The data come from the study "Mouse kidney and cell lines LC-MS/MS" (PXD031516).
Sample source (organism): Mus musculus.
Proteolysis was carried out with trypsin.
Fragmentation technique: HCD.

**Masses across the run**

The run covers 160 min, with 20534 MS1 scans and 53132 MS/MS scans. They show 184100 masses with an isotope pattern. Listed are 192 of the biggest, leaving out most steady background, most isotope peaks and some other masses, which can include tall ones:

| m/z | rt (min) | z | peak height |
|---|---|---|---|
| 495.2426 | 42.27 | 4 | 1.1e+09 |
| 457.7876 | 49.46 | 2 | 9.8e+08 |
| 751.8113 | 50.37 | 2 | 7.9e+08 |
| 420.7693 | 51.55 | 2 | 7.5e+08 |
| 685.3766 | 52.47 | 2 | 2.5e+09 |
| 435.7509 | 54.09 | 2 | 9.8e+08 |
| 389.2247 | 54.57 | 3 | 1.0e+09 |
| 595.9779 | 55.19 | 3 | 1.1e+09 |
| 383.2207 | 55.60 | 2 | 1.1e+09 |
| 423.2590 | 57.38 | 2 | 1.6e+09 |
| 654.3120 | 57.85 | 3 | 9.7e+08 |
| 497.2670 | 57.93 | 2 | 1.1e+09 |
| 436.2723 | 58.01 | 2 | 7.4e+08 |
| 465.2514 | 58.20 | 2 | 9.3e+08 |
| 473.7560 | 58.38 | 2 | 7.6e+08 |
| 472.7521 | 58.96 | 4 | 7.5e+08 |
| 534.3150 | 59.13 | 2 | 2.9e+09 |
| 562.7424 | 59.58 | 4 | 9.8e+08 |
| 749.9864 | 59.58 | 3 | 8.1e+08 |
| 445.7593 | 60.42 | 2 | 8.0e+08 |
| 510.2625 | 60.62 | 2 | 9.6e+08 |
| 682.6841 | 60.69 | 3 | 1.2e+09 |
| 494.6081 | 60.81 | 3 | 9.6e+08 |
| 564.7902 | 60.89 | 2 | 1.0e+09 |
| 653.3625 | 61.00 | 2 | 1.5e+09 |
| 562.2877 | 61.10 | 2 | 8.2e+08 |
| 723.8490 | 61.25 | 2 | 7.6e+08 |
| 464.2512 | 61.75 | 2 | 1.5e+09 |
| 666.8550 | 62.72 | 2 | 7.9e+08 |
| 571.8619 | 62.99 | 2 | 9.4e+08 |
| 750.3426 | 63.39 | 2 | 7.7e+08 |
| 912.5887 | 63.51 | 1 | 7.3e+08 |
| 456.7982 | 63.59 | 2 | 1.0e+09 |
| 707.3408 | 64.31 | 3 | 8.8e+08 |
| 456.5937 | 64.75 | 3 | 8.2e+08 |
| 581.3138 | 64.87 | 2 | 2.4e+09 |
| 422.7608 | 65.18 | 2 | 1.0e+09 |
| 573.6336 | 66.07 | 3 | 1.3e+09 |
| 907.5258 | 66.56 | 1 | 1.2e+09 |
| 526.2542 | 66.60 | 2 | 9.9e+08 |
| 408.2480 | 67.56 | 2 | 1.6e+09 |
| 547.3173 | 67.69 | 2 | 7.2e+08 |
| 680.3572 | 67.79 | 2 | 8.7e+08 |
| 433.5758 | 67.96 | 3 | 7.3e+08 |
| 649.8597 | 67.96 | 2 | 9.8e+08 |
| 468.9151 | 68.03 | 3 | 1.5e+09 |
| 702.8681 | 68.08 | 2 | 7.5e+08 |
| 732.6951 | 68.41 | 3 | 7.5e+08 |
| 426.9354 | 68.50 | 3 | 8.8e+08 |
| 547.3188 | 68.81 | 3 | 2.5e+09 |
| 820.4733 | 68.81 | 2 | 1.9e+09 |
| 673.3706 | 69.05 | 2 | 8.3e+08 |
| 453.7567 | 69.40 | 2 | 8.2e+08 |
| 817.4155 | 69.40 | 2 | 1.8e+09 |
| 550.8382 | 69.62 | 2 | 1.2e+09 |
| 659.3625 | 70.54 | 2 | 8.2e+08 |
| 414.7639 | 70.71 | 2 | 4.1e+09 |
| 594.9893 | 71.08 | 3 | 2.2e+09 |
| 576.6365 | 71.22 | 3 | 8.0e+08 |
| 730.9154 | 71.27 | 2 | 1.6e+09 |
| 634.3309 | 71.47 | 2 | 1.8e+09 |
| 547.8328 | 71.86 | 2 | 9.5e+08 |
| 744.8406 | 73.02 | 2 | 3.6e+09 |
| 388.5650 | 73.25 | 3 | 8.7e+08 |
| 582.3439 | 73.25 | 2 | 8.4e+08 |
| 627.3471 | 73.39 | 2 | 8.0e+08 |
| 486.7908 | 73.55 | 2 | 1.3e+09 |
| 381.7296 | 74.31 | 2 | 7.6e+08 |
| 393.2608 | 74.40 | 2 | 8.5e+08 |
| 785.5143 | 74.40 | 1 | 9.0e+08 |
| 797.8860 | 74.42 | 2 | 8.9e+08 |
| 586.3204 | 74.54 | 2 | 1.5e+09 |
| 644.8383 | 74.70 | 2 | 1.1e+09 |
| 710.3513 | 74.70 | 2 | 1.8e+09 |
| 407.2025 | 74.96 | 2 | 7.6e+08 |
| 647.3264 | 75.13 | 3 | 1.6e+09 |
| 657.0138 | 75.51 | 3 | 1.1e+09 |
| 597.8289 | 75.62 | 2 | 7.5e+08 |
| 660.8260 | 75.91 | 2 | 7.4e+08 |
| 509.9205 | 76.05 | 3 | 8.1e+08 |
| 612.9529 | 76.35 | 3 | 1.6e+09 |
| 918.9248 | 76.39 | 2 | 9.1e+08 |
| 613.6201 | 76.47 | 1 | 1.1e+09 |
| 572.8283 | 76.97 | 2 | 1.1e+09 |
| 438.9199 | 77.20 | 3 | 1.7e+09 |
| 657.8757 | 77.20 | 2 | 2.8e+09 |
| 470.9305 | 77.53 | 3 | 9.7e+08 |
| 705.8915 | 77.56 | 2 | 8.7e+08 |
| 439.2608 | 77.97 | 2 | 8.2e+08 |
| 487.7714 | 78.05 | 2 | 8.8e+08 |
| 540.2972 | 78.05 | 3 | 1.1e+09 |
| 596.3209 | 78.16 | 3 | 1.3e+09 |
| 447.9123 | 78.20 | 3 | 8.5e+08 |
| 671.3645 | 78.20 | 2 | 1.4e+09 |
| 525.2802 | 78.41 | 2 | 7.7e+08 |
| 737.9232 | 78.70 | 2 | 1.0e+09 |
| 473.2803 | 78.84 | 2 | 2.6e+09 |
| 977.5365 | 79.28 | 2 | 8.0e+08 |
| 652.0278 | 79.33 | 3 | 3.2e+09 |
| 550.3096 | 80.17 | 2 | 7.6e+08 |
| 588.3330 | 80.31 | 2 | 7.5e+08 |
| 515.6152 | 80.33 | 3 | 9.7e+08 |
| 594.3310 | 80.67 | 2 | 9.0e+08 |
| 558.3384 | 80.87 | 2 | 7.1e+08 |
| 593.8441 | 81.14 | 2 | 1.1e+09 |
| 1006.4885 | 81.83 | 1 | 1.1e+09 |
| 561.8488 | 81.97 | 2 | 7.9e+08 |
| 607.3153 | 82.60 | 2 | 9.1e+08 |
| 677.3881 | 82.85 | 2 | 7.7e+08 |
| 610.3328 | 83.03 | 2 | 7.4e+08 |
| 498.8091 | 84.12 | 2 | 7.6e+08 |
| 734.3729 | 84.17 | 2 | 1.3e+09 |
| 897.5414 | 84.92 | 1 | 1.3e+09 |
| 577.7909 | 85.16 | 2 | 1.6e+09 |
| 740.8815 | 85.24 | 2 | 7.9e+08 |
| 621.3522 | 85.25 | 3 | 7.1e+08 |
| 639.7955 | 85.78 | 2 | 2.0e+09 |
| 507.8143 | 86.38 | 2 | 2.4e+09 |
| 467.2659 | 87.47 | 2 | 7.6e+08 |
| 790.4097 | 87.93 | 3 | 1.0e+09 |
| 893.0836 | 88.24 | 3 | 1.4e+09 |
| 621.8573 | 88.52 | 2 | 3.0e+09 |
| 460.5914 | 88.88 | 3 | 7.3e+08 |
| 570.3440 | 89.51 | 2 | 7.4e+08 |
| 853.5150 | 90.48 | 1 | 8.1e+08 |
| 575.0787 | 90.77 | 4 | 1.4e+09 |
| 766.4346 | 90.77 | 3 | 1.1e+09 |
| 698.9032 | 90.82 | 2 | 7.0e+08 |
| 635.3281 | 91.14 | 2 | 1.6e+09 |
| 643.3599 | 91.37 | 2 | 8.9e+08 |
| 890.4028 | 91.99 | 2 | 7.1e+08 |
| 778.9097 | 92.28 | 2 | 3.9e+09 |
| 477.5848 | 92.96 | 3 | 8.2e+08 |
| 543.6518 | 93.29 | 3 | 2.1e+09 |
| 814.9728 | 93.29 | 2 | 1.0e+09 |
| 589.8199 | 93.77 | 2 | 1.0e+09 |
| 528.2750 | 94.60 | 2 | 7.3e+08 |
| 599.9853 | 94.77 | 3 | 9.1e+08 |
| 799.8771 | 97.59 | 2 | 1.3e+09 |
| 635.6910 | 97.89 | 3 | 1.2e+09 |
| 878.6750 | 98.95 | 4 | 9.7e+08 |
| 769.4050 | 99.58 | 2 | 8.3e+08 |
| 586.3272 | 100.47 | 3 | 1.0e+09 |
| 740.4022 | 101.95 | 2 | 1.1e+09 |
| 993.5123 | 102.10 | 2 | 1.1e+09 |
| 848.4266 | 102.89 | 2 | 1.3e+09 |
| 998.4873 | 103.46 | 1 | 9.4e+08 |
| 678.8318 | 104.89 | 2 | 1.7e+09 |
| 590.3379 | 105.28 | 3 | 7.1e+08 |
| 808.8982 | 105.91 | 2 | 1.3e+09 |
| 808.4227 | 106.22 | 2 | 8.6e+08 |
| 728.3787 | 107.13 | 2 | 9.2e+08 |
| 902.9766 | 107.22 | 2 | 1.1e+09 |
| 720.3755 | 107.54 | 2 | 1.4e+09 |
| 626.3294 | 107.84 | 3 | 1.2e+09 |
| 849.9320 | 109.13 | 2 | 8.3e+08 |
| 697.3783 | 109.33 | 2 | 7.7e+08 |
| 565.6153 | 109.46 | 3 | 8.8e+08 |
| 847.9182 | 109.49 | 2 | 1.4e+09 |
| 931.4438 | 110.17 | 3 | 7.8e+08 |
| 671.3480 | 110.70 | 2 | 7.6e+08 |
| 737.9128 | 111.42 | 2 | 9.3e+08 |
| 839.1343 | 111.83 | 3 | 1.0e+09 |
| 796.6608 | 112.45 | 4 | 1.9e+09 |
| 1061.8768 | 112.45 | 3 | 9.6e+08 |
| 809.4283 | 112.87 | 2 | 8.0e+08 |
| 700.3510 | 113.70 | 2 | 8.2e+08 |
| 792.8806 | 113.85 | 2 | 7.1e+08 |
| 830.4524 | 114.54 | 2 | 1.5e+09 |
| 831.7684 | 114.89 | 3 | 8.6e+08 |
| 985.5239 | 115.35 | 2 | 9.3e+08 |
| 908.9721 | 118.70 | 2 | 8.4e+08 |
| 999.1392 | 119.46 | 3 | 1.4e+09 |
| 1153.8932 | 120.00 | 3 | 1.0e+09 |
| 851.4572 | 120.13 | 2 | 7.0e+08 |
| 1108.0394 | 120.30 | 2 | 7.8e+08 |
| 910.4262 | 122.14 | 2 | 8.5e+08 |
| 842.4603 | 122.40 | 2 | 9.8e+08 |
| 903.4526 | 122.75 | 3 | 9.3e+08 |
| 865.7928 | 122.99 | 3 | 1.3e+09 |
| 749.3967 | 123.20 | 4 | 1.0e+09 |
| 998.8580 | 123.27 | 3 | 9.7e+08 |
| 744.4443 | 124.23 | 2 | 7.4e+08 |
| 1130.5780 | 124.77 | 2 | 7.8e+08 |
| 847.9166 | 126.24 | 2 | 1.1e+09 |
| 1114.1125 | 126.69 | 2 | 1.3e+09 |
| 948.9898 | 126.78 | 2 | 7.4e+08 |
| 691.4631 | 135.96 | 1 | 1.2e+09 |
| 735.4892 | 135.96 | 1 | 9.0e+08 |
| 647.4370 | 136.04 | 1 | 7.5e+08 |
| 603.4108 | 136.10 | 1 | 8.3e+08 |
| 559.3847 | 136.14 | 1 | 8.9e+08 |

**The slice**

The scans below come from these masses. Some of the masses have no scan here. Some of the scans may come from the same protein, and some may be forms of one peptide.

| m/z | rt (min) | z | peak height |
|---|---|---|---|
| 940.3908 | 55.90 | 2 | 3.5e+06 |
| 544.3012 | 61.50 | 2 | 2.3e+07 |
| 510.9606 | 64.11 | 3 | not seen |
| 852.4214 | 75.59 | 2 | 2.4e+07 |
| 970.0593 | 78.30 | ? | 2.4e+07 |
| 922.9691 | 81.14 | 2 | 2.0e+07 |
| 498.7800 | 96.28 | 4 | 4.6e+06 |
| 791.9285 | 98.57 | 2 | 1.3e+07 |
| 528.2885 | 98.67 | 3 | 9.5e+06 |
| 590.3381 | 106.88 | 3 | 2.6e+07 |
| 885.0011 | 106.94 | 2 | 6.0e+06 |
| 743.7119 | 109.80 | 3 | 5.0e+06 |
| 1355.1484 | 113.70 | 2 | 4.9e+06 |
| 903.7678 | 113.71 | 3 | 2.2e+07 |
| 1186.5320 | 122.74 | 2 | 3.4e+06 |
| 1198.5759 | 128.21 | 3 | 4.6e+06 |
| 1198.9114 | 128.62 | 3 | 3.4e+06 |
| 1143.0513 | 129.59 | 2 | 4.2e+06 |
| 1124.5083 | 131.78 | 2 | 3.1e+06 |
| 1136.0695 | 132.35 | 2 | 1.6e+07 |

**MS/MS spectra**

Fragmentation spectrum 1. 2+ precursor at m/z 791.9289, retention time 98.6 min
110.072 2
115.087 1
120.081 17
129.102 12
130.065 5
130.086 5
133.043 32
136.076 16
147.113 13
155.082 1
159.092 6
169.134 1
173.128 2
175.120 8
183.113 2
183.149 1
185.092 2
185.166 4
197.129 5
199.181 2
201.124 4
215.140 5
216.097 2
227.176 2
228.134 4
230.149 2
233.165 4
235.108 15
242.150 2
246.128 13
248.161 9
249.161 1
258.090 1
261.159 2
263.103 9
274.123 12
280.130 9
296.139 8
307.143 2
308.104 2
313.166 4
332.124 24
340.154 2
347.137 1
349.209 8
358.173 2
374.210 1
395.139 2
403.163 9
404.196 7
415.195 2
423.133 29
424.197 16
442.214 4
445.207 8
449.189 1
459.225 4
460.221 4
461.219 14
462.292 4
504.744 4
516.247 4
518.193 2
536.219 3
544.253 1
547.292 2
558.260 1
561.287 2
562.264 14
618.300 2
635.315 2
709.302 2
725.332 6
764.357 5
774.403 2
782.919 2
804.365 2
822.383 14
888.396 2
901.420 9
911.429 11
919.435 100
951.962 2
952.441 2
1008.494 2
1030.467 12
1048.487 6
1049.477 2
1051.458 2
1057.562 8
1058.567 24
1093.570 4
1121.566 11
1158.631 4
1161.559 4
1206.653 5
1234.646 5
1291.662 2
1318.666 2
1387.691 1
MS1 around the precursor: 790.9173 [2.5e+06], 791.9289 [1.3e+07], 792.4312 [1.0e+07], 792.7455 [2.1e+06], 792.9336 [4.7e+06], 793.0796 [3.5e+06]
Leading candidate: YSLRDEFPLLTTK
Est. probability: 0.99
Lower-ranked matches: none
Protein: Thymidylate synthase (Tyms, P07607)
Ion assignments:
147.113  y1 +K
248.161  y2 +T
349.209  y3 +T
462.292  y4 +L
635.315  b5
764.357  b6 +E
911.429  b7 +F
504.744  b8++ +P
1121.566  b9 +L
561.287  b9++
1234.646  b10 +L
129.102  y1-H2O
130.086  y1-NH3
230.149  y2-H2O
1318.666  b11-NH3
1093.570  a9
1206.653  a10
782.919  parent-H2O++
120.081  imm(F)
136.076  imm(Y)

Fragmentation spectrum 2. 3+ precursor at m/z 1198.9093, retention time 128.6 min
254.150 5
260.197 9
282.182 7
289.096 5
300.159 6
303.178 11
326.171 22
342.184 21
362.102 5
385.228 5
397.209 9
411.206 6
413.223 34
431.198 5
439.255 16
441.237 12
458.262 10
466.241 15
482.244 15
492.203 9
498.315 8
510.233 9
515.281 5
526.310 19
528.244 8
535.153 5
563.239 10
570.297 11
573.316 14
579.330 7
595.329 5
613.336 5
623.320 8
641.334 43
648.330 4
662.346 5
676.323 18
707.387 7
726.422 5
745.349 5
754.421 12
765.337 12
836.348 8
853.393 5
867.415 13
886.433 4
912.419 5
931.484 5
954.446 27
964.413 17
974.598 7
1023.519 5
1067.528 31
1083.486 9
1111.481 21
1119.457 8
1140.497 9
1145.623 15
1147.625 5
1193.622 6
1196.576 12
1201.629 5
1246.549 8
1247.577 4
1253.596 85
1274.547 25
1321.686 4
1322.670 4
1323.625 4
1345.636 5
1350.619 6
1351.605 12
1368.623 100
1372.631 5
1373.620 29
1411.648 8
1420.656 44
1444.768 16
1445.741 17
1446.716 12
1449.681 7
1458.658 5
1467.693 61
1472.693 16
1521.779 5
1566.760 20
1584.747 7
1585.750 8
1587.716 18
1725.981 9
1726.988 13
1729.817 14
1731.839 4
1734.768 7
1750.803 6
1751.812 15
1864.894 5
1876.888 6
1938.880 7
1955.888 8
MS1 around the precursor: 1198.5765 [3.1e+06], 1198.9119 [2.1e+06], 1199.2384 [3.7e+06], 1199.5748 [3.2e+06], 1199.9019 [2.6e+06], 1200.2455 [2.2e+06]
Leading candidate: DLPLMALPPC[+57.0215]HALC[+57.0215]QFYVVN[+0.9840]GELSC[+57.0215]QLYQR as its M+1 isotope
Est. probability: 0.90
Lower-ranked matches: none
Protein: Thymidylate synthase (Tyms, P07607)
Ion assignments:
303.178  y2 +QR
466.241  y3 +Y
579.330  y4 +L
707.387  y5 +Q
867.415  y6 +C[+57.0215]
954.446  y7 +S
1067.528  y8 +L
1196.576  y9 +E
1253.596  y10 +G
1368.623  y11 +N[+0.9840]
1467.693  y12 +V
1566.760  y13 +V
1729.817  y14 +Y
1876.888  y15 +F
1420.656  y23++
326.171  b3 +DLP
439.255  b4 +L
570.297  b5 +M
641.334  b6 +A
754.421  b7 +L
1864.894  b16
1350.619  y11-H2O
1351.605  y11-NH3
1449.681  y12-H2O
1411.648  y23-H2O++
613.336  a6
726.422  a7
282.182  internal ALP
289.096  internal C[+57.0215]Q
342.184  internal PLM
413.223  internal PLMA
492.203  internal PPC[+57.0215]H
526.310  internal PLMAL
563.239  internal PPC[+57.0215]HA
676.323  internal PPC[+57.0215]HAL

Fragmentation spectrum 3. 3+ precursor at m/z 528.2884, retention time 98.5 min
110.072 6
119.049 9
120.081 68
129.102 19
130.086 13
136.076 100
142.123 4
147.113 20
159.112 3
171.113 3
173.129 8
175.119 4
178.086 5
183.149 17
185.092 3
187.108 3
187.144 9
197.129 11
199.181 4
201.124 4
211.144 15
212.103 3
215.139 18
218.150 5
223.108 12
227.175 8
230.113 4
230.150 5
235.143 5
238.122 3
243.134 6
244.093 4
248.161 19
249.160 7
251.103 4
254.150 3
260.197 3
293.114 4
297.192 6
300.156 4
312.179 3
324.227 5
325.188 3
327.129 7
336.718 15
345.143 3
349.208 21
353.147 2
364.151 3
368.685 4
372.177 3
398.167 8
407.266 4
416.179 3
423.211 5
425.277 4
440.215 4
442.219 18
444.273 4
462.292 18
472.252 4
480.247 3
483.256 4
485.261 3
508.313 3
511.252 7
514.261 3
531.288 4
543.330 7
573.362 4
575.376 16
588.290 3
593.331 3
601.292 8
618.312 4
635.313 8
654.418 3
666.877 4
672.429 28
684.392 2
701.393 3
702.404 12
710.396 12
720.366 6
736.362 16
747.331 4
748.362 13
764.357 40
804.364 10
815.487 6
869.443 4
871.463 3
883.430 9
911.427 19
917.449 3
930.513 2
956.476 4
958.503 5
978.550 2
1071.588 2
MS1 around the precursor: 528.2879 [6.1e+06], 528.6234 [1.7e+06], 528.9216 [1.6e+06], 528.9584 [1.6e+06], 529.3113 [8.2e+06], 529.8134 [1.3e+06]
The same neutral mass as scan 1, at another charge and at about the same time. Shared peaks include that scan's b5, b6, b7, y1, y2, y3 and y4.
Leading candidate: YSLRDEFPLLTTK
Est. probability: 0.99
Lower-ranked matches: none
Protein: Thymidylate synthase (Tyms, P07607)
Ion assignments:
147.113  y1 +K
248.161  y2 +T
349.208  y3 +T
462.292  y4 +L
575.376  y5 +L
672.429  y6 +P
336.718  y6++
666.877  y11++
710.396  y12++ +S
251.103  b2 +YS
635.313  b5 +LRD
764.357  b6 +E
911.427  b7 +F
129.102  y1-H2O
130.086  y1-NH3
230.150  y2-H2O
654.418  y6-H2O
701.393  y12-H2O++
747.331  b6-NH3
223.108  a2
736.362  a6
883.430  a7
173.129  internal SL-CO
183.149  internal PL-CO
187.144  internal LT-CO
197.129  internal LT-H2O
199.181  internal LL-CO
201.124  internal SL
211.144  internal PL
215.139  internal LT
227.175  internal LL
324.227  internal PLL
425.277  internal PLLT
472.252  internal SLRD
514.261  internal LRDE
120.081  imm(F)
136.076  imm(Y)

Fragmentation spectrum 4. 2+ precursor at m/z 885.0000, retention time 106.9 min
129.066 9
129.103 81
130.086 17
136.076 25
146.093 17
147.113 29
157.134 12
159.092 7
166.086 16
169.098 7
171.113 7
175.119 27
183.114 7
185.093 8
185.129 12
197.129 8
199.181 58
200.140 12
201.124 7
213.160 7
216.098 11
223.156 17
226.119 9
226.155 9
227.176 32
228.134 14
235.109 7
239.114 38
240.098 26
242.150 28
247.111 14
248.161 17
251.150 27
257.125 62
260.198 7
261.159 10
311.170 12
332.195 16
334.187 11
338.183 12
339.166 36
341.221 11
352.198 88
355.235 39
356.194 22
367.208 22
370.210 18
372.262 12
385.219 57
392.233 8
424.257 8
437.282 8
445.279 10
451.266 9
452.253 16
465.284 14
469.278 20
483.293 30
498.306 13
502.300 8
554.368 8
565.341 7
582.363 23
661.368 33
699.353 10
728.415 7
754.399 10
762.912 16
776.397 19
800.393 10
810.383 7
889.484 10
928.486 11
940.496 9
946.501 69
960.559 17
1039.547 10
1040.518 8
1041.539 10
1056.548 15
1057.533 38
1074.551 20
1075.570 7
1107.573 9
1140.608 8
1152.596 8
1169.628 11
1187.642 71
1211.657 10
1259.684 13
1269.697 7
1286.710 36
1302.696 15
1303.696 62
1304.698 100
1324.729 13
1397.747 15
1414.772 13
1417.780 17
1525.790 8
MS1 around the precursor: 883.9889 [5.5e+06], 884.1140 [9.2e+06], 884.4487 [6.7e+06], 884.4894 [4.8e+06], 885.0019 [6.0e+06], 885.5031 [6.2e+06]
Leading candidate: IIQQVLQGLDYLHTK
Est. probability: 0.99
Lower-ranked matches: none
Protein: SRSF protein kinase 1 (Srpk1, O70551)
Ion assignments:
147.113  y1 +K
248.161  y2 +T
385.219  y3 +H
498.306  y4 +L
661.368  y5 +Y
776.397  y6 +D
889.484  y7 +L
946.501  y8 +G
1074.551  y9 +Q
1187.642  y10 +L
1286.710  y11 +V
1414.772  y12 +Q
227.176  b2 +II
355.235  b3 +Q
483.293  b4 +Q
582.363  b5 +V
129.103  y1-H2O
130.086  y1-NH3
367.208  y3-H2O
928.486  y8-H2O
1056.548  y9-H2O
1057.533  y9-NH3
1169.628  y10-H2O
1269.697  y11-NH3
1397.747  y12-NH3
1525.790  y13-NH3
762.912  y13-H2O++
465.284  b4-H2O
565.341  b5-NH3
199.181  a2
554.368  a5
334.187  internal LHT-H2O
341.221  internal QVL
352.198  internal LHT
356.194  internal QQV
370.210  internal IQQ
469.278  internal IQQV
136.076  imm(Y)

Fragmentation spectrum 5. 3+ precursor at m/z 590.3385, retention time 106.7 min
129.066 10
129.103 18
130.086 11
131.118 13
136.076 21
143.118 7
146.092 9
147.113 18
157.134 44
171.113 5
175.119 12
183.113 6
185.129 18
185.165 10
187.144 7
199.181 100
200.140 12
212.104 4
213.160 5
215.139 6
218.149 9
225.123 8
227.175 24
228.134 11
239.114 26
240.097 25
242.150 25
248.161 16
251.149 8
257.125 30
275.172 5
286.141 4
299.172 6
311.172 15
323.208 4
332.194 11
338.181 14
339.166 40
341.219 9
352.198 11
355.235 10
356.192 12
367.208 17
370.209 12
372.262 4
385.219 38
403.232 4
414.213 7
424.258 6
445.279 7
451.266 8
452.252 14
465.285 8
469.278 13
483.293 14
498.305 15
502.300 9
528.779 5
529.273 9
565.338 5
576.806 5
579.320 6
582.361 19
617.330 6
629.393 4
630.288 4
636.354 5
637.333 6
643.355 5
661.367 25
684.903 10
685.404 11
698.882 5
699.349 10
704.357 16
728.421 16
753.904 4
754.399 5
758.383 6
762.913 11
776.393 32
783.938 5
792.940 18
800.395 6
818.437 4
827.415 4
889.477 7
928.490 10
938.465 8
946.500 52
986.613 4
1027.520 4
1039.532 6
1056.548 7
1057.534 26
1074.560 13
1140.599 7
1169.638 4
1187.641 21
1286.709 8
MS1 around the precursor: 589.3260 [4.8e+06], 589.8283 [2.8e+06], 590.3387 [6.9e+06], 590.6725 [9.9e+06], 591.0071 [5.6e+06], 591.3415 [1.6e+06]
Same neutral mass as scan 4, at another charge and at about the same time. Shared peaks include that scan's y4, y5, y6, y7, y8, y9, y10 and y11.
Leading candidate: IIQQVLQGLDYLHTK
Est. probability: 0.99
Lower-ranked matches: none
Protein: SRSF protein kinase 1 (Srpk1, O70551)
Ion assignments:
147.113  y1 +K
248.161  y2 +T
385.219  y3 +H
498.305  y4 +L
661.367  y5 +Y
776.393  y6 +D
889.477  y7 +L
946.500  y8 +G
1074.560  y9 +Q
1187.641  y10 +L
1286.709  y11 +V
227.175  b2 +II
355.235  b3 +Q
483.293  b4 +Q
582.361  b5 +V
129.103  y1-H2O
130.086  y1-NH3
367.208  y3-H2O
643.355  y5-H2O
758.383  y6-H2O
928.490  y8-H2O
1056.548  y9-H2O
1057.534  y9-NH3
528.779  y9-H2O++
529.273  y9-NH3++
1169.638  y10-H2O
698.882  y12-H2O++
762.913  y13-H2O++
465.285  b4-H2O
565.338  b5-NH3
199.181  a2
143.118  internal GL-CO
171.113  internal GL
185.165  internal VL-CO
200.140  internal QV-CO
213.160  internal VL
228.134  internal QV
239.114  internal HT
242.150  internal IQ
251.149  internal LH
257.125  internal QQ
286.141  internal GLD
299.172  internal LQG
341.219  internal QVL
352.198  internal LHT
356.192  internal QQV
370.209  internal IQQ
414.213  internal YLH
469.278  internal IQQV
136.076  imm(Y)

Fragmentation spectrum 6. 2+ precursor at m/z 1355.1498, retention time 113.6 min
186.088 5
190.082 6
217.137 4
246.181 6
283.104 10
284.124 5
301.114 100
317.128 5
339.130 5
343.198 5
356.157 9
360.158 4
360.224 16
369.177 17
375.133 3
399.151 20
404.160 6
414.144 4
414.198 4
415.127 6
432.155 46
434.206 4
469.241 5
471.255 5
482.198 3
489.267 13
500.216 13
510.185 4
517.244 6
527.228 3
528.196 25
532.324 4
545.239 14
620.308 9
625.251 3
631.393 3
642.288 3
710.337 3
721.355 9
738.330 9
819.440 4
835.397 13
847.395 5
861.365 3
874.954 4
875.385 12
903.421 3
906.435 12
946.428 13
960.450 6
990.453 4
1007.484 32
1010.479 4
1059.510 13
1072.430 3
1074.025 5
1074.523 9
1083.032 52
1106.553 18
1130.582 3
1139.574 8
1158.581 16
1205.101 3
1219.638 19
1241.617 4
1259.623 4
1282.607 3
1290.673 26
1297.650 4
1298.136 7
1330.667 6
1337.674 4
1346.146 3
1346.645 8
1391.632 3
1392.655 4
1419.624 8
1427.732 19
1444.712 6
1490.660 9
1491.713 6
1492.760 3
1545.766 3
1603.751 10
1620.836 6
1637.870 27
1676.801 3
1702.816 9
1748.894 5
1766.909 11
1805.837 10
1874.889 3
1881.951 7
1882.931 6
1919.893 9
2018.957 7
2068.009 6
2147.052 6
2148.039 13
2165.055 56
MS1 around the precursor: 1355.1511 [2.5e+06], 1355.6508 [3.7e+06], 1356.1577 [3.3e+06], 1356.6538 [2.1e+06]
Leading candidate: DGQMLPGEDEPLHALVTANTMENVK
Est. probability: 0.99
Lower-ranked matches: none
Protein: Splicing factor 1 (Sf1, Q64213)
Ion assignments:
246.181  y2 +VK
360.224  y3 +N
489.267  y4 +E
620.308  y5 +M
721.355  y6 +T
835.397  y7 +N
906.435  y8 +A
1007.484  y9 +T
1106.553  y10 +V
1219.638  y11 +L
1290.673  y12 +A
1427.732  y13 +H
1637.870  y15 +PL
819.440  y15++
1766.909  y16 +E
1881.951  y17 +D
2068.009  y19 +GE
2165.055  y20 +P
1083.032  y20++
1139.574  y21++ +L
1205.101  y22++ +M
301.114  b3 +DGQ
432.155  b4 +M
545.239  b5 +L
642.288  b6 +P
1072.430  b10
1419.624  b13 +PLH
1490.660  b14 +A
1603.751  b15 +L
1702.816  b16 +V
1874.889  b18 +TA
343.198  y3-NH3
471.255  y4-H2O
990.453  y9-NH3
1620.836  y15-NH3
1748.894  y16-H2O
874.954  y16-H2O++
2147.052  y20-H2O
2148.039  y20-NH3
1074.025  y20-H2O++
1074.523  y20-NH3++
283.104  b3-H2O
414.144  b4-H2O
415.127  b4-NH3
527.228  b5-H2O
404.160  a4
517.244  a5
1391.632  a13
1346.146  parent-H2O++
1346.645  parent-NH3++
186.088  internal GQ
284.124  internal PGE
317.128  internal GQM
375.133  internal MEN
399.151  internal PGED
528.196  internal PGEDE
532.324  internal PLHAL
625.251  internal PGEDEP
631.393  internal PLHALV

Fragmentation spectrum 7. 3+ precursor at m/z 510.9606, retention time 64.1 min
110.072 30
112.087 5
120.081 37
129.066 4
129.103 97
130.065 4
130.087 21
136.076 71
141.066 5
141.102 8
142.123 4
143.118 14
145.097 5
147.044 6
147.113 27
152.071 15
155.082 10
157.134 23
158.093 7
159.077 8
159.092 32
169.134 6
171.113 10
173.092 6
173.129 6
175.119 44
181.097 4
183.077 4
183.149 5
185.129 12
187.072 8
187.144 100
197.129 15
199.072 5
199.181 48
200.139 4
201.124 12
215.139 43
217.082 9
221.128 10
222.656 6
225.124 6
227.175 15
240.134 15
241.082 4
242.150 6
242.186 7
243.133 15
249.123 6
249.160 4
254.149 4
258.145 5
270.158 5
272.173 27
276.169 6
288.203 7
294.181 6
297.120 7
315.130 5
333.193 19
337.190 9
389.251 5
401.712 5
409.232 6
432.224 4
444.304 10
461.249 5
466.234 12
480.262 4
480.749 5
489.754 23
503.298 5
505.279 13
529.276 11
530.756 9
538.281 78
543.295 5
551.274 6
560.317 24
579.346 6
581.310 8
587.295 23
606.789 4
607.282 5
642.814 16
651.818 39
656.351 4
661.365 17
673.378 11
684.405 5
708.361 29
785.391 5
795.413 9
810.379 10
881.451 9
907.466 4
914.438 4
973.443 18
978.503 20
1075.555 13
Leading candidate: TLLKPPGYTGNLTR
Est. probability: 0.99
Lower-ranked matches: none
Protein: G2 and S phase-expressed protein 1 (Gtse1, Q8R080)
Ion assignments:
175.119  y1 +R
276.169  y2 +T
389.251  y3 +L
503.298  y4 +N
560.317  y5 +G
661.365  y6 +T
881.451  y8 +GY
978.503  y9 +P
489.754  y9++
1075.555  y10 +P
538.281  y10++
215.139  b2 +TL
158.093  y1-NH3
543.295  y5-NH3
432.224  y8-H2O++
480.749  y9-H2O++
529.276  y10-H2O++
197.129  b2-H2O
187.144  a2
112.087  imm(R-NH3)
136.076  imm(Y)
Probable second peptide in the scan: IADEKYNDTFWK (3+), giving y1 147.113, b2 185.129, y2 333.193, y3 480.262, y4 581.310, y6 810.379, y7 973.443

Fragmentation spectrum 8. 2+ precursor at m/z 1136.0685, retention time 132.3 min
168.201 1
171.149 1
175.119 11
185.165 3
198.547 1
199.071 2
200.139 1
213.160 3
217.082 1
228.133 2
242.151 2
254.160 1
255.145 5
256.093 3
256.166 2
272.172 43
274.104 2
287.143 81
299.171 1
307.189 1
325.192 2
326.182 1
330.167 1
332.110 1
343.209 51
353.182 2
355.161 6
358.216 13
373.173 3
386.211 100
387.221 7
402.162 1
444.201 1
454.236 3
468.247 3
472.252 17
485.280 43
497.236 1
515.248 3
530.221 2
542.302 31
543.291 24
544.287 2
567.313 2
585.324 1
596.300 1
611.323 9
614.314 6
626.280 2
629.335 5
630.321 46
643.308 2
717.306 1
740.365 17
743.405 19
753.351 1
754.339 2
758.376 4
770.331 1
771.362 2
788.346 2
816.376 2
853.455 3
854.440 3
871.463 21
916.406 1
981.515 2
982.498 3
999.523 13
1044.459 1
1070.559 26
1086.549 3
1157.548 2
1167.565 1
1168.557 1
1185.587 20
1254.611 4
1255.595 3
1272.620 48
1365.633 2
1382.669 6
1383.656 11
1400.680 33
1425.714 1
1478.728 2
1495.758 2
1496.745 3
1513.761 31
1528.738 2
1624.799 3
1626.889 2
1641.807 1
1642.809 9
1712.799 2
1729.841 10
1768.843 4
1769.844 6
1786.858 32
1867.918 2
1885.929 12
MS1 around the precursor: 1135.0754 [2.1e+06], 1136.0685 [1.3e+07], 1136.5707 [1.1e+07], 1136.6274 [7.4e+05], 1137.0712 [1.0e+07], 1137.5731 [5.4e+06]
Leading candidate: [+42.0106]-MLVVGSELQSDAQQLSAEAPR
Est. probability: 0.99
Lower-ranked matches: none
Protein: Thymidylate synthase (Tyms, P07607)
Ion assignments:
175.119  y1 +R
272.172  y2 +P
343.209  y3 +A
472.252  y4 +E
543.291  y5 +A
630.321  y6 +S
743.405  y7 +L
1070.559  y10 +AQQ
1185.587  y11 +D
1513.761  y14 +LQS
1642.809  y15 +E
1729.841  y16 +S
1786.858  y17 +G
1885.929  y18 +V
287.143  b2 +[+42.0106]-ML
386.211  b3 +V
485.280  b4 +V
542.302  b5 +G
629.335  b6 +S
758.376  b7 +E
871.463  b8 +L
999.523  b9 +Q
1086.549  b10 +S
1272.620  b12 +DA
1400.680  b13 +Q
1528.738  b14 +Q
1641.807  b15 +L
254.160  y2-H2O
255.145  y2-NH3
326.182  y3-NH3
854.440  y8-NH3
1168.557  y11-NH3
1495.758  y14-H2O
1496.745  y14-NH3
1712.799  y16-NH3
1768.843  y17-H2O
1769.844  y17-NH3
1867.918  y18-H2O
611.323  b6-H2O
740.365  b7-H2O
853.455  b8-H2O
981.515  b9-H2O
982.498  b9-NH3
1254.611  b12-H2O
1255.595  b12-NH3
1382.669  b13-H2O
1383.656  b13-NH3
1624.799  b15-NH3
358.216  a3
185.165  internal LV-CO
199.071  internal SE-H2O
213.160  internal LV
217.082  internal SE
242.151  internal LQ
256.093  internal GSE-H2O
256.166  internal VVG
274.104  internal GSE
330.167  internal SEL
373.173  internal VGSE
402.162  internal QSDA

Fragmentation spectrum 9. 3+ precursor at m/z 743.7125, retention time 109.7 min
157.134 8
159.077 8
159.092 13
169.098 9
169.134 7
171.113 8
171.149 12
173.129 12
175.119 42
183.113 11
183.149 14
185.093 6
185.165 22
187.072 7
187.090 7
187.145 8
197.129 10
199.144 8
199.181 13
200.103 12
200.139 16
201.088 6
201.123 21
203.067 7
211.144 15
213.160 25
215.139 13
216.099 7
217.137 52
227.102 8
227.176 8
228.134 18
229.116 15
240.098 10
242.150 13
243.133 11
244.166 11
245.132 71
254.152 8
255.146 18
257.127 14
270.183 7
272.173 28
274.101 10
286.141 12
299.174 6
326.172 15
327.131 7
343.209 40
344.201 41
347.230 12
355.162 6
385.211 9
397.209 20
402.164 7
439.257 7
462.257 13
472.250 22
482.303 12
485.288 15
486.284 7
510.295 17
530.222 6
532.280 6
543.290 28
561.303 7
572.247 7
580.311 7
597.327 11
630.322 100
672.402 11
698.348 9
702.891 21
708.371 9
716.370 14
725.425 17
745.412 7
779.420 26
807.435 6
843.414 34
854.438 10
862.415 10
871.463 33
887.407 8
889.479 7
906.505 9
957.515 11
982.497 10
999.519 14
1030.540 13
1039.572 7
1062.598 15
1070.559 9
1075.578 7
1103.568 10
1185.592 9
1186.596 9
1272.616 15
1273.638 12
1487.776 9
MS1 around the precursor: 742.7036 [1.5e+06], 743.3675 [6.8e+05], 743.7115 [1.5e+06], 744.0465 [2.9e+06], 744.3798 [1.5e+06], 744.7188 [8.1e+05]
Relative to scan 8, this peptide measures about 42.01 Da lighter. Shared peaks include scan 8's y1, y2, y3, y4, y5, y6, y10 and y11. Shifted by that mass: that scan's b2 to 245.132, b3 to 344.201, b7 to 716.370, b9 to 957.515.
Leading candidate: MLVVGSELQSDAQQLSAEAPR
Est. probability: 0.99
Lower-ranked matches: none
Protein: Thymidylate synthase (Tyms, P07607)
Ion assignments:
175.119  y1 +R
272.173  y2 +P
343.209  y3 +A
472.250  y4 +E
543.290  y5 +A
630.322  y6 +S
871.463  y8 +QL
999.519  y9 +Q
1070.559  y10 +A
1185.592  y11 +D
1272.616  y12 +S
245.132  b2 +ML
344.201  b3 +V
716.370  b7
957.515  b9 +LQ
255.146  y2-NH3
854.438  y8-NH3
982.497  y9-NH3
698.348  b7-H2O
217.137  a2
402.164  internal QSDA
1186.596  y11 isotope

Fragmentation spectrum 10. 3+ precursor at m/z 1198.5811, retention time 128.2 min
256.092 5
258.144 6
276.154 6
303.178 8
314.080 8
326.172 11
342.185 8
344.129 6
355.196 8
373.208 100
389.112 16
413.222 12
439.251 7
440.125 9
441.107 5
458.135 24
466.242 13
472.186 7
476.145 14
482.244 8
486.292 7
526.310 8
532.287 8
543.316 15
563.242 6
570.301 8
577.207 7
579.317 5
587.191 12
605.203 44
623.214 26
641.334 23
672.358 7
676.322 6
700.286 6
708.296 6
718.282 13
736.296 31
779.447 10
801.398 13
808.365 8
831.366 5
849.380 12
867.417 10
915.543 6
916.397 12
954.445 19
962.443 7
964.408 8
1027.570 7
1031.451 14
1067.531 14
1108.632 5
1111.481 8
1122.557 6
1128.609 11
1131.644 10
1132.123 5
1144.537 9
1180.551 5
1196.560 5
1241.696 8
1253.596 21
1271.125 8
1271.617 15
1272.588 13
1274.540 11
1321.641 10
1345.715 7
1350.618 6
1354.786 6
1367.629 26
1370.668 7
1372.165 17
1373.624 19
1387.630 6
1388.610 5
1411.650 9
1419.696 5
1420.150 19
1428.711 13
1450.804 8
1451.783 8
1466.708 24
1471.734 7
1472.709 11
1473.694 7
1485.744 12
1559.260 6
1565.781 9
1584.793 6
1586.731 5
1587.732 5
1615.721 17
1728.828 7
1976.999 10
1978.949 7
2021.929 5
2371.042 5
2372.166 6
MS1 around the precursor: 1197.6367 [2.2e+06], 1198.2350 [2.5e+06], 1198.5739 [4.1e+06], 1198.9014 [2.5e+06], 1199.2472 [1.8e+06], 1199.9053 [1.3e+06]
Leading candidate: DLPLMALPPC[+57.0215]HALC[+57.0215]QFYVVNGELSC[+57.0215]QLYQR as its M+1 isotope
Est. probability: 0.99
Lower-ranked matches: none
Protein: Thymidylate synthase (Tyms, P07607)
Ion assignments:
303.178  y2 +QR
466.242  y3 +Y
579.317  y4 +L
867.417  y6 +C[+57.0215]Q
954.445  y7 +S
1067.531  y8 +L
1196.560  y9 +E
1253.596  y10 +G
1367.629  y11 +N
1466.708  y12 +V
1565.781  y13 +V
1728.828  y14 +Y
1420.150  y23++
326.172  b3 +DLP
439.251  b4 +L
570.301  b5 +M
641.334  b6 +A
1350.618  y11-NH3
1411.650  y23-NH3++
342.185  internal PLM
413.222  internal PLMA
526.310  internal PLMAL
563.242  internal PPC[+57.0215]HA
676.322  internal PPC[+57.0215]HAL

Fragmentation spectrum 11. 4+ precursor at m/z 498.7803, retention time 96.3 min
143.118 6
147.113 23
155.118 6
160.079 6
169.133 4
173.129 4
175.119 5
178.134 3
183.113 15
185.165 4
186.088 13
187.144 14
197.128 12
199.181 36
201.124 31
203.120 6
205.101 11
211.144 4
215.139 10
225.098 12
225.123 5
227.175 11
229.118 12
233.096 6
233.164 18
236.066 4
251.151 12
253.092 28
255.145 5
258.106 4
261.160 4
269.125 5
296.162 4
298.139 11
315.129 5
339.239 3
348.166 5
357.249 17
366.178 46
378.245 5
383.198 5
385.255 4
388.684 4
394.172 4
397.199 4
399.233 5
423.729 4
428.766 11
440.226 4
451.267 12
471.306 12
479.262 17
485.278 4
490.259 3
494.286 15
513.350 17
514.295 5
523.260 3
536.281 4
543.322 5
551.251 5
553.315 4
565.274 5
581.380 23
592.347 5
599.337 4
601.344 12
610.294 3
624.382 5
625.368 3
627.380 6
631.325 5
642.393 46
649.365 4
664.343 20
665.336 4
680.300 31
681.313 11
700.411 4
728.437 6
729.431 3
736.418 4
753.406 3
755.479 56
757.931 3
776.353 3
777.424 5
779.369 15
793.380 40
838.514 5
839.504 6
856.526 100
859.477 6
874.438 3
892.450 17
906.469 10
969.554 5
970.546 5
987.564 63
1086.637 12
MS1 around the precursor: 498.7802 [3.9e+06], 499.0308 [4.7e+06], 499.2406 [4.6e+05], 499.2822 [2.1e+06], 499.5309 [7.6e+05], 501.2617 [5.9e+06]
Leading candidate: ILDHLGQEVMTLERPLK
Est. probability: 0.99
Lower-ranked matches: none
Protein: Phospholipid scramblase 2 (Plscr2, Q9DCW2)
Ion assignments:
147.113  y1 +K
357.249  y3 +PL
513.350  y4 +R
642.393  y5 +E
755.479  y6 +L
378.245  y6++
856.526  y7 +T
428.766  y7++
987.564  y8 +M
494.286  y8++
1086.637  y9 +V
227.175  b2 +IL
479.262  b4 +DH
592.347  b5 +L
649.365  b6 +G
777.424  b7 +Q
906.469  b8 +E
339.239  y3-H2O
624.382  y5-H2O
625.368  y5-NH3
838.514  y7-H2O
839.504  y7-NH3
969.554  y8-H2O
970.546  y8-NH3
485.278  y8-H2O++
599.337  y10-H2O++
199.181  a2
451.267  a4
186.088  internal GQ
187.144  internal TL-CO
197.128  internal TL-H2O
201.124  internal LD-CO
205.101  internal MT-CO
211.144  internal PL
215.139  internal TL
225.098  internal DH-CO
229.118  internal LD
233.096  internal MT
251.151  internal HL
253.092  internal DH
258.106  internal QE
315.129  internal GQE
366.178  internal LDH
399.233  internal LER

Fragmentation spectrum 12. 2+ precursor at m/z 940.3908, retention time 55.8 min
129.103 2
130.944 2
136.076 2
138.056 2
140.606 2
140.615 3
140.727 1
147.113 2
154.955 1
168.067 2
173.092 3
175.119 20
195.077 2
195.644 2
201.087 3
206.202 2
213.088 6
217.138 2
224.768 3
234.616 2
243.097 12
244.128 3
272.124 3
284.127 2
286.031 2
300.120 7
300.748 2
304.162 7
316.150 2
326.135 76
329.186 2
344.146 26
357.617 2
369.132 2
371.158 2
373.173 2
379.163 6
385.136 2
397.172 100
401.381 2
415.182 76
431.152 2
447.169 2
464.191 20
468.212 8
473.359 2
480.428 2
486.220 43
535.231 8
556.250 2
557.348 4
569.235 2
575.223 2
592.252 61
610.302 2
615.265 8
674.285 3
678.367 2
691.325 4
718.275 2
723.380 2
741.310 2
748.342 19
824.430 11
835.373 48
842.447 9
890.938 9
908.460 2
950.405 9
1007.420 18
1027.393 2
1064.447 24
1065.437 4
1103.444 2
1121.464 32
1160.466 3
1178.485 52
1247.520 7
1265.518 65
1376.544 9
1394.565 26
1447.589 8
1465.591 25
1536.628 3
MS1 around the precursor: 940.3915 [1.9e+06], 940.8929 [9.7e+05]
Leading candidate: [+42.0106]-AETAAESGGGGDSGVGAC[+57.0215]ER
Est. probability: 0.99
Lower-ranked matches: none
Protein: tRNA-dihydrouridine(47) synthase [NAD(P)(+)]-like (Dus3l, Q91XI1)
Ion assignments:
175.119  y1 +R
304.162  y2 +E
464.191  y3 +C[+57.0215]
535.231  y4 +A
592.252  y5 +G
691.325  y6 +V
748.342  y7 +G
835.373  y8 +S
950.405  y9 +D
1007.420  y10 +G
1064.447  y11 +G
1121.464  y12 +G
1178.485  y13 +G
1265.518  y14 +S
1394.565  y15 +E
1465.591  y16 +A
1536.628  y17 +A
243.097  b2 +[+42.0106]-AE
344.146  b3 +T
415.182  b4 +A
486.220  b5 +A
615.265  b6 +E
447.169  y3-NH3
575.223  y5-NH3
674.285  y6-NH3
1103.444  y12-H2O
1160.466  y13-H2O
1247.520  y14-H2O
1376.544  y15-H2O
1447.589  y16-H2O
326.135  b3-H2O
397.172  b4-H2O
468.212  b5-H2O
741.310  b8-H2O
1027.393  b12-H2O
316.150  a3
173.092  internal TA
201.087  internal AE
244.128  internal TAA
272.124  internal AAE
373.173  internal ETAA

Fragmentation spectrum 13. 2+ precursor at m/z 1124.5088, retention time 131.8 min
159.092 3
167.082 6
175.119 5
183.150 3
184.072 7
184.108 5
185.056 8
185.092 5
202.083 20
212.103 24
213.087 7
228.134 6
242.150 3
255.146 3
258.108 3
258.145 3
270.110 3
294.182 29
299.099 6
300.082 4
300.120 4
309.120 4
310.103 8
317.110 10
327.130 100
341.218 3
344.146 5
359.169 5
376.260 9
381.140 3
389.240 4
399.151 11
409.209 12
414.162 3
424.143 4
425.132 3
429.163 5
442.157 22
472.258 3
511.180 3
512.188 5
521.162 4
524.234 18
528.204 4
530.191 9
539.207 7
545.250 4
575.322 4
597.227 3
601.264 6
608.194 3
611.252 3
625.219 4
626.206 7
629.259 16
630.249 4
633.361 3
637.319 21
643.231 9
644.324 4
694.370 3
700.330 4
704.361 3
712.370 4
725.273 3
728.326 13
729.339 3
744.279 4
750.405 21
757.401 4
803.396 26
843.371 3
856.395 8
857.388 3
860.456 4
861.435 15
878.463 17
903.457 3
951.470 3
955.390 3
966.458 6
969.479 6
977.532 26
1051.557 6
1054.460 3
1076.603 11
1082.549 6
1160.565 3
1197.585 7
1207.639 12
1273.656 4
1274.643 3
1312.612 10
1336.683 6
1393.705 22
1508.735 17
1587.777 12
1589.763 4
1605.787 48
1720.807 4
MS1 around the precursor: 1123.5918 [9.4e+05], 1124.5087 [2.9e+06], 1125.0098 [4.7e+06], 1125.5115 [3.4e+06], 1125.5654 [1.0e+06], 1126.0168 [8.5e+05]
Leading candidate: NSDPNDPN[+0.9840]GEMVVQLLDDFK
Est. probability: 0.99
Lower-ranked matches: none
Protein: SRSF protein kinase 1 (Srpk1, O70551)
Ion assignments:
294.182  y2 +FK
409.209  y3 +D
524.234  y4 +D
637.319  y5 +L
750.405  y6 +L
878.463  y7 +Q
977.532  y8 +V
1076.603  y9 +V
1207.639  y10 +M
1336.683  y11 +E
1393.705  y12 +G
1508.735  y13 +N[+0.9840]
1605.787  y14 +P
803.396  y14++
1720.807  y15 +D
966.458  y17++ +PN
202.083  b2 +NS
317.110  b3 +D
414.162  b4 +P
528.204  b5 +N
643.231  b6 +D
860.456  y7-H2O
861.435  y7-NH3
1587.777  y14-H2O
184.072  b2-H2O
185.056  b2-NH3
299.099  b3-H2O
300.082  b3-NH3
511.180  b5-NH3
625.219  b6-H2O
626.206  b6-NH3
184.108  internal PN-CO
185.092  internal DP-CO
212.103  internal PN
213.087  internal DP
228.134  internal VQ
242.150  internal QL
270.110  internal PN[+0.9840]G
300.120  internal SDP
327.130  internal DPN
341.218  internal VQL
344.146  internal LDD
399.151  internal PN[+0.9840]GE
442.157  internal DPND
530.191  internal PN[+0.9840]GEM
539.207  internal PNDPN[+0.9840]
629.259  internal PN[+0.9840]GEMV

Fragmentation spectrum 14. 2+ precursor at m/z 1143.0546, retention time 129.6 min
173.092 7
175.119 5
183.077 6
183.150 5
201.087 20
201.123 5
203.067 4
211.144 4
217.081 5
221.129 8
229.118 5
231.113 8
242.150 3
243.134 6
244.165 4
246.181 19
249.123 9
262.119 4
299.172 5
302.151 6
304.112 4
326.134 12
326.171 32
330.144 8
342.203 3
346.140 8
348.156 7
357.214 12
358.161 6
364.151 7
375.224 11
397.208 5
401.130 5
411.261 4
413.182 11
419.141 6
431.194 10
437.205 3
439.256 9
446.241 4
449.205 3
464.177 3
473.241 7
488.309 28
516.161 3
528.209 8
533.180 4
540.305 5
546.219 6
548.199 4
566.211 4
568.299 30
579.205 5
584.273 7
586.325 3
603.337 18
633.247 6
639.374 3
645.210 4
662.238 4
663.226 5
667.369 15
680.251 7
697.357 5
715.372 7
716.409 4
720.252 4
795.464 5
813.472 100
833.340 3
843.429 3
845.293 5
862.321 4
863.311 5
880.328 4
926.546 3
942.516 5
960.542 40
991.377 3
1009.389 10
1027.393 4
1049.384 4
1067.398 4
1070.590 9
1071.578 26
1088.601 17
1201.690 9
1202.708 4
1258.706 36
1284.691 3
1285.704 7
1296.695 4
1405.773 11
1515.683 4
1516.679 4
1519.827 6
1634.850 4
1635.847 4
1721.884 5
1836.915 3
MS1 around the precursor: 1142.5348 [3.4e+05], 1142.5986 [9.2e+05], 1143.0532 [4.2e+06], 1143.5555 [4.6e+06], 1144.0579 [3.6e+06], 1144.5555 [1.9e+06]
Leading candidate: EAFTDSDNFGIQFPLDLEVK
Est. probability: 0.99
Lower-ranked matches: none
Protein: Phospholipid scramblase 2 (Plscr2, Q9DCW2)
Ion assignments:
246.181  y2 +VK
375.224  y3 +E
488.309  y4 +L
603.337  y5 +D
813.472  y7 +PL
960.542  y8 +F
1088.601  y9 +Q
1201.690  y10 +I
1258.706  y11 +G
1405.773  y12 +F
1519.827  y13 +N
1634.850  y14 +D
1721.884  y15 +S
1836.915  y16 +D
201.087  b2 +EA
348.156  b3 +F
449.205  b4 +T
880.328  b8
1027.393  b9 +F
357.214  y3-H2O
795.464  y7-H2O
1070.590  y9-H2O
1071.578  y9-NH3
183.077  b2-H2O
330.144  b3-H2O
431.194  b4-H2O
546.219  b5-H2O
633.247  b6-H2O
862.321  b8-H2O
863.311  b8-NH3
1009.389  b9-H2O
1067.398  b10-NH3
173.092  a2
183.150  internal PL-CO
201.123  internal LD-CO
203.067  internal DS
211.144  internal PL
217.081  internal TD
221.129  internal FT-CO
229.118  internal LD
231.113  internal FT-H2O
242.150  internal IQ
243.134  internal LE
249.123  internal FT
262.119  internal NF
299.172  internal GIQ
304.112  internal TDS
326.171  internal PLD
342.203  internal LDL
346.140  internal FTD-H2O
358.161  internal DLE
364.151  internal FTD
419.141  internal TDSD
439.256  internal PLDL
446.241  internal FGIQ
464.177  internal SDNF
473.241  internal FPLD
568.299  internal PLDLE
667.369  internal PLDLEV
1635.847  y14 isotope

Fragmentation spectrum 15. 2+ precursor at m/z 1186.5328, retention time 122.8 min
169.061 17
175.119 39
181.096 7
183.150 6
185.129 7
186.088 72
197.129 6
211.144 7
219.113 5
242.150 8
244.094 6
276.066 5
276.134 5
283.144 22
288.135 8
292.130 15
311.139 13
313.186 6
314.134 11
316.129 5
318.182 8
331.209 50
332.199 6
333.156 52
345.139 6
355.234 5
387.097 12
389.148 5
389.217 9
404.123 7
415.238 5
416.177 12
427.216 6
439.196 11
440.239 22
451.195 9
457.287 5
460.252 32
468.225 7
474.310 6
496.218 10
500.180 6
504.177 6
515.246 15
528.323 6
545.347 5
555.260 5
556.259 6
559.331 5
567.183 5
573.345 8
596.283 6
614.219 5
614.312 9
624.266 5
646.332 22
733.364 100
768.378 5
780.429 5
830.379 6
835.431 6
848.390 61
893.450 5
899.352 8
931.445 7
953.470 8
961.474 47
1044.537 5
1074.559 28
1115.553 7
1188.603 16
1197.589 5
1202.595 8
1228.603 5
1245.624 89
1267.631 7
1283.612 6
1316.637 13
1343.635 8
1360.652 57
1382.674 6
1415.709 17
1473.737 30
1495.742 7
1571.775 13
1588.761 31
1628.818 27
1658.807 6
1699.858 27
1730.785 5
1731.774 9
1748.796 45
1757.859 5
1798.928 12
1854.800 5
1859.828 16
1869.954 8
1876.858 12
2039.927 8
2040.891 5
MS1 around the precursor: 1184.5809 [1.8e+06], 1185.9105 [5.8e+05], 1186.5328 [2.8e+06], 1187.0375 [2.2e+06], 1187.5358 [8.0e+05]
Leading candidate: GQFYQC[+57.0215]DLDGNLLDSWEGVR
Est. probability: 0.99
Lower-ranked matches: none
Protein: WD repeat-containing protein 26 (Wdr26, Q8C6G8)
Ion assignments:
175.119  y1 +R
331.209  y3 +GV
460.252  y4 +E
646.332  y5 +W
733.364  y6 +S
848.390  y7 +D
961.474  y8 +L
1074.559  y9 +L
1188.603  y10 +N
1245.624  y11 +G
1360.652  y12 +D
1473.737  y13 +L
1588.761  y14 +D
1748.796  y15 +C[+57.0215]
1876.858  y16 +Q
2039.927  y17 +Y
186.088  b2 +GQ
333.156  b3 +F
496.218  b4 +Y
830.379  y7-H2O
1228.603  y11-NH3
614.312  y11-H2O++
1343.635  y12-NH3
1730.785  y15-H2O
1731.774  y15-NH3
1859.828  y16-NH3
169.061  b2-NH3
316.129  b3-NH3
468.225  a4
276.066  internal C[+57.0215]D
276.134  internal QF
283.144  internal FY-CO
292.130  internal YQ
311.139  internal FY
389.148  internal C[+57.0215]DL
404.123  internal QC[+57.0215]D
439.196  internal QFY
504.177  internal C[+57.0215]DLD
567.183  internal YQC[+57.0215]D

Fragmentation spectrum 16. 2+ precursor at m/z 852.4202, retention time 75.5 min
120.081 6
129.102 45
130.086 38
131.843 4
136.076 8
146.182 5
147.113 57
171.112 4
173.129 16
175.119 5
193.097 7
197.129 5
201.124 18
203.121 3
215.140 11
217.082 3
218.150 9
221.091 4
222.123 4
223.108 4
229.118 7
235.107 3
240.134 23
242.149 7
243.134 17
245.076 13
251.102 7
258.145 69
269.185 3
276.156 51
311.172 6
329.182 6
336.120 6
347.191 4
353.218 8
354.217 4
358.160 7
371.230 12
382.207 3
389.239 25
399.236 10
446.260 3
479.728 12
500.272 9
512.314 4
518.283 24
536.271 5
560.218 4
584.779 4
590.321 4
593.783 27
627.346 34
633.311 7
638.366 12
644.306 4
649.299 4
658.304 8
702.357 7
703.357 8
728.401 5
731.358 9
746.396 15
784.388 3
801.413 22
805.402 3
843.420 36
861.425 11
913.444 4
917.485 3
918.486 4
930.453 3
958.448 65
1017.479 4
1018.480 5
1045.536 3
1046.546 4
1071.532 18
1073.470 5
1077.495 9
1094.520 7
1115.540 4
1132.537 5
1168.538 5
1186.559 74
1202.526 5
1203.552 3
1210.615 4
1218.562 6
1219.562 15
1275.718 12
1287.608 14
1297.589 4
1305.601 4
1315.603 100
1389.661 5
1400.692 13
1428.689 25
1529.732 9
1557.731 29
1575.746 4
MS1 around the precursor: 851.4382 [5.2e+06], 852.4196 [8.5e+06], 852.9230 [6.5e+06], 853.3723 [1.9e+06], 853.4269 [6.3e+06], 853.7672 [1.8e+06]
Leading candidate: IERLDTDDLDEIEK
Est. probability: 0.99
Lower-ranked matches: none
Protein: ATP-dependent RNA helicase DDX19A (Ddx19a, Q61655)
Ion assignments:
147.113  y1 +K
276.156  y2 +E
389.239  y3 +I
518.283  y4 +E
633.311  y5 +D
746.396  y6 +L
861.425  y7 +D
1077.495  y9 +TD
1305.601  y11 +LD
731.358  y12++ +R
243.134  b2 +IE
399.236  b3 +R
512.314  b4 +L
627.346  b5 +D
728.401  b6 +T
843.420  b7 +D
958.448  b8 +D
479.728  b8++
1071.532  b9 +L
536.271  b9++
1186.559  b10 +D
593.783  b10++
1315.603  b11 +E
658.304  b11++
1428.689  b12 +I
1557.731  b13 +E
129.102  y1-H2O
130.086  y1-NH3
258.145  y2-H2O
371.230  y3-H2O
500.272  y4-H2O
1287.608  y11-H2O
644.306  y11-H2O++
382.207  b3-NH3
584.779  b10-H2O++
1297.589  b11-H2O
649.299  b11-H2O++
215.140  a2
930.453  a8
1400.692  a12
1529.732  a13
201.124  internal LD-CO
217.082  internal DT
229.118  internal LD
245.076  internal DE
358.160  internal LDE

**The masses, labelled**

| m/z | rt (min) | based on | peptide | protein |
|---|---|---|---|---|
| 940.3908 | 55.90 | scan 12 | [+42.0106]-AETAAESGGGGDSGVGAC[+57.0215]ER | Dus3l |
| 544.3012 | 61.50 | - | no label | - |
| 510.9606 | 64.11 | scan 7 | TLLKPPGYTGNLTR | Gtse1 |
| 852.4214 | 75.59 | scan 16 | IERLDTDDLDEIEK | Ddx19a |
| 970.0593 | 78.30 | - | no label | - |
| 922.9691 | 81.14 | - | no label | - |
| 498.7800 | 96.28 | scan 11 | ILDHLGQEVMTLERPLK | Plscr2 |
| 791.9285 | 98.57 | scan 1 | YSLRDEFPLLTTK | Tyms |
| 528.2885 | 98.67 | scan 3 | YSLRDEFPLLTTK | Tyms |
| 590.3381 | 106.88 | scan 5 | IIQQVLQGLDYLHTK | Srpk1 |
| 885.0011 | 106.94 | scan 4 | IIQQVLQGLDYLHTK | Srpk1 |
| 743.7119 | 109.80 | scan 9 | MLVVGSELQSDAQQLSAEAPR | Tyms |
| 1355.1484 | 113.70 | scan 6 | DGQMLPGEDEPLHALVTANTMENVK | Sf1 |
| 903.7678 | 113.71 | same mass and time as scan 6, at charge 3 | DGQMLPGEDEPLHALVTANTMENVK | Sf1 |
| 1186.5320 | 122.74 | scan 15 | GQFYQC[+57.0215]DLDGNLLDSWEGVR | Wdr26 |
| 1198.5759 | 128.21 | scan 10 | DLPLMALPPC[+57.0215]HALC[+57.0215]QFYVVNGELSC[+57.0215]QLYQR as its M+1 isotope | Tyms |
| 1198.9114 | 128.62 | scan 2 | DLPLMALPPC[+57.0215]HALC[+57.0215]QFYVVN[+0.9840]GELSC[+57.0215]QLYQR as its M+1 isotope | Tyms |
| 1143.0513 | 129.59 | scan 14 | EAFTDSDNFGIQFPLDLEVK | Plscr2 |
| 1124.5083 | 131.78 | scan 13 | NSDPNDPN[+0.9840]GEMVVQLLDDFK | Srpk1 |
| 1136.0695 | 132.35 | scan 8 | [+42.0106]-MLVVGSELQSDAQQLSAEAPR | Tyms |

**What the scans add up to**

- Scans 1, 2, 3, 8, 9 and 10: 3 peptides of Thymidylate synthase (Tyms, P07607). These scans cover residues 1-21, 59-71 and 180-209 of its 307 residues.
- Scans 4, 5 and 13: 2 peptides of SRSF protein kinase 1 (Srpk1, O70551). These scans cover residues 133-152 and 192-206 of its 648 residues.
- Scans 11 and 14: 2 peptides of Phospholipid scramblase 2 (Plscr2, Q9DCW2). These scans cover residues 162-178 and 267-286 of its 307 residues.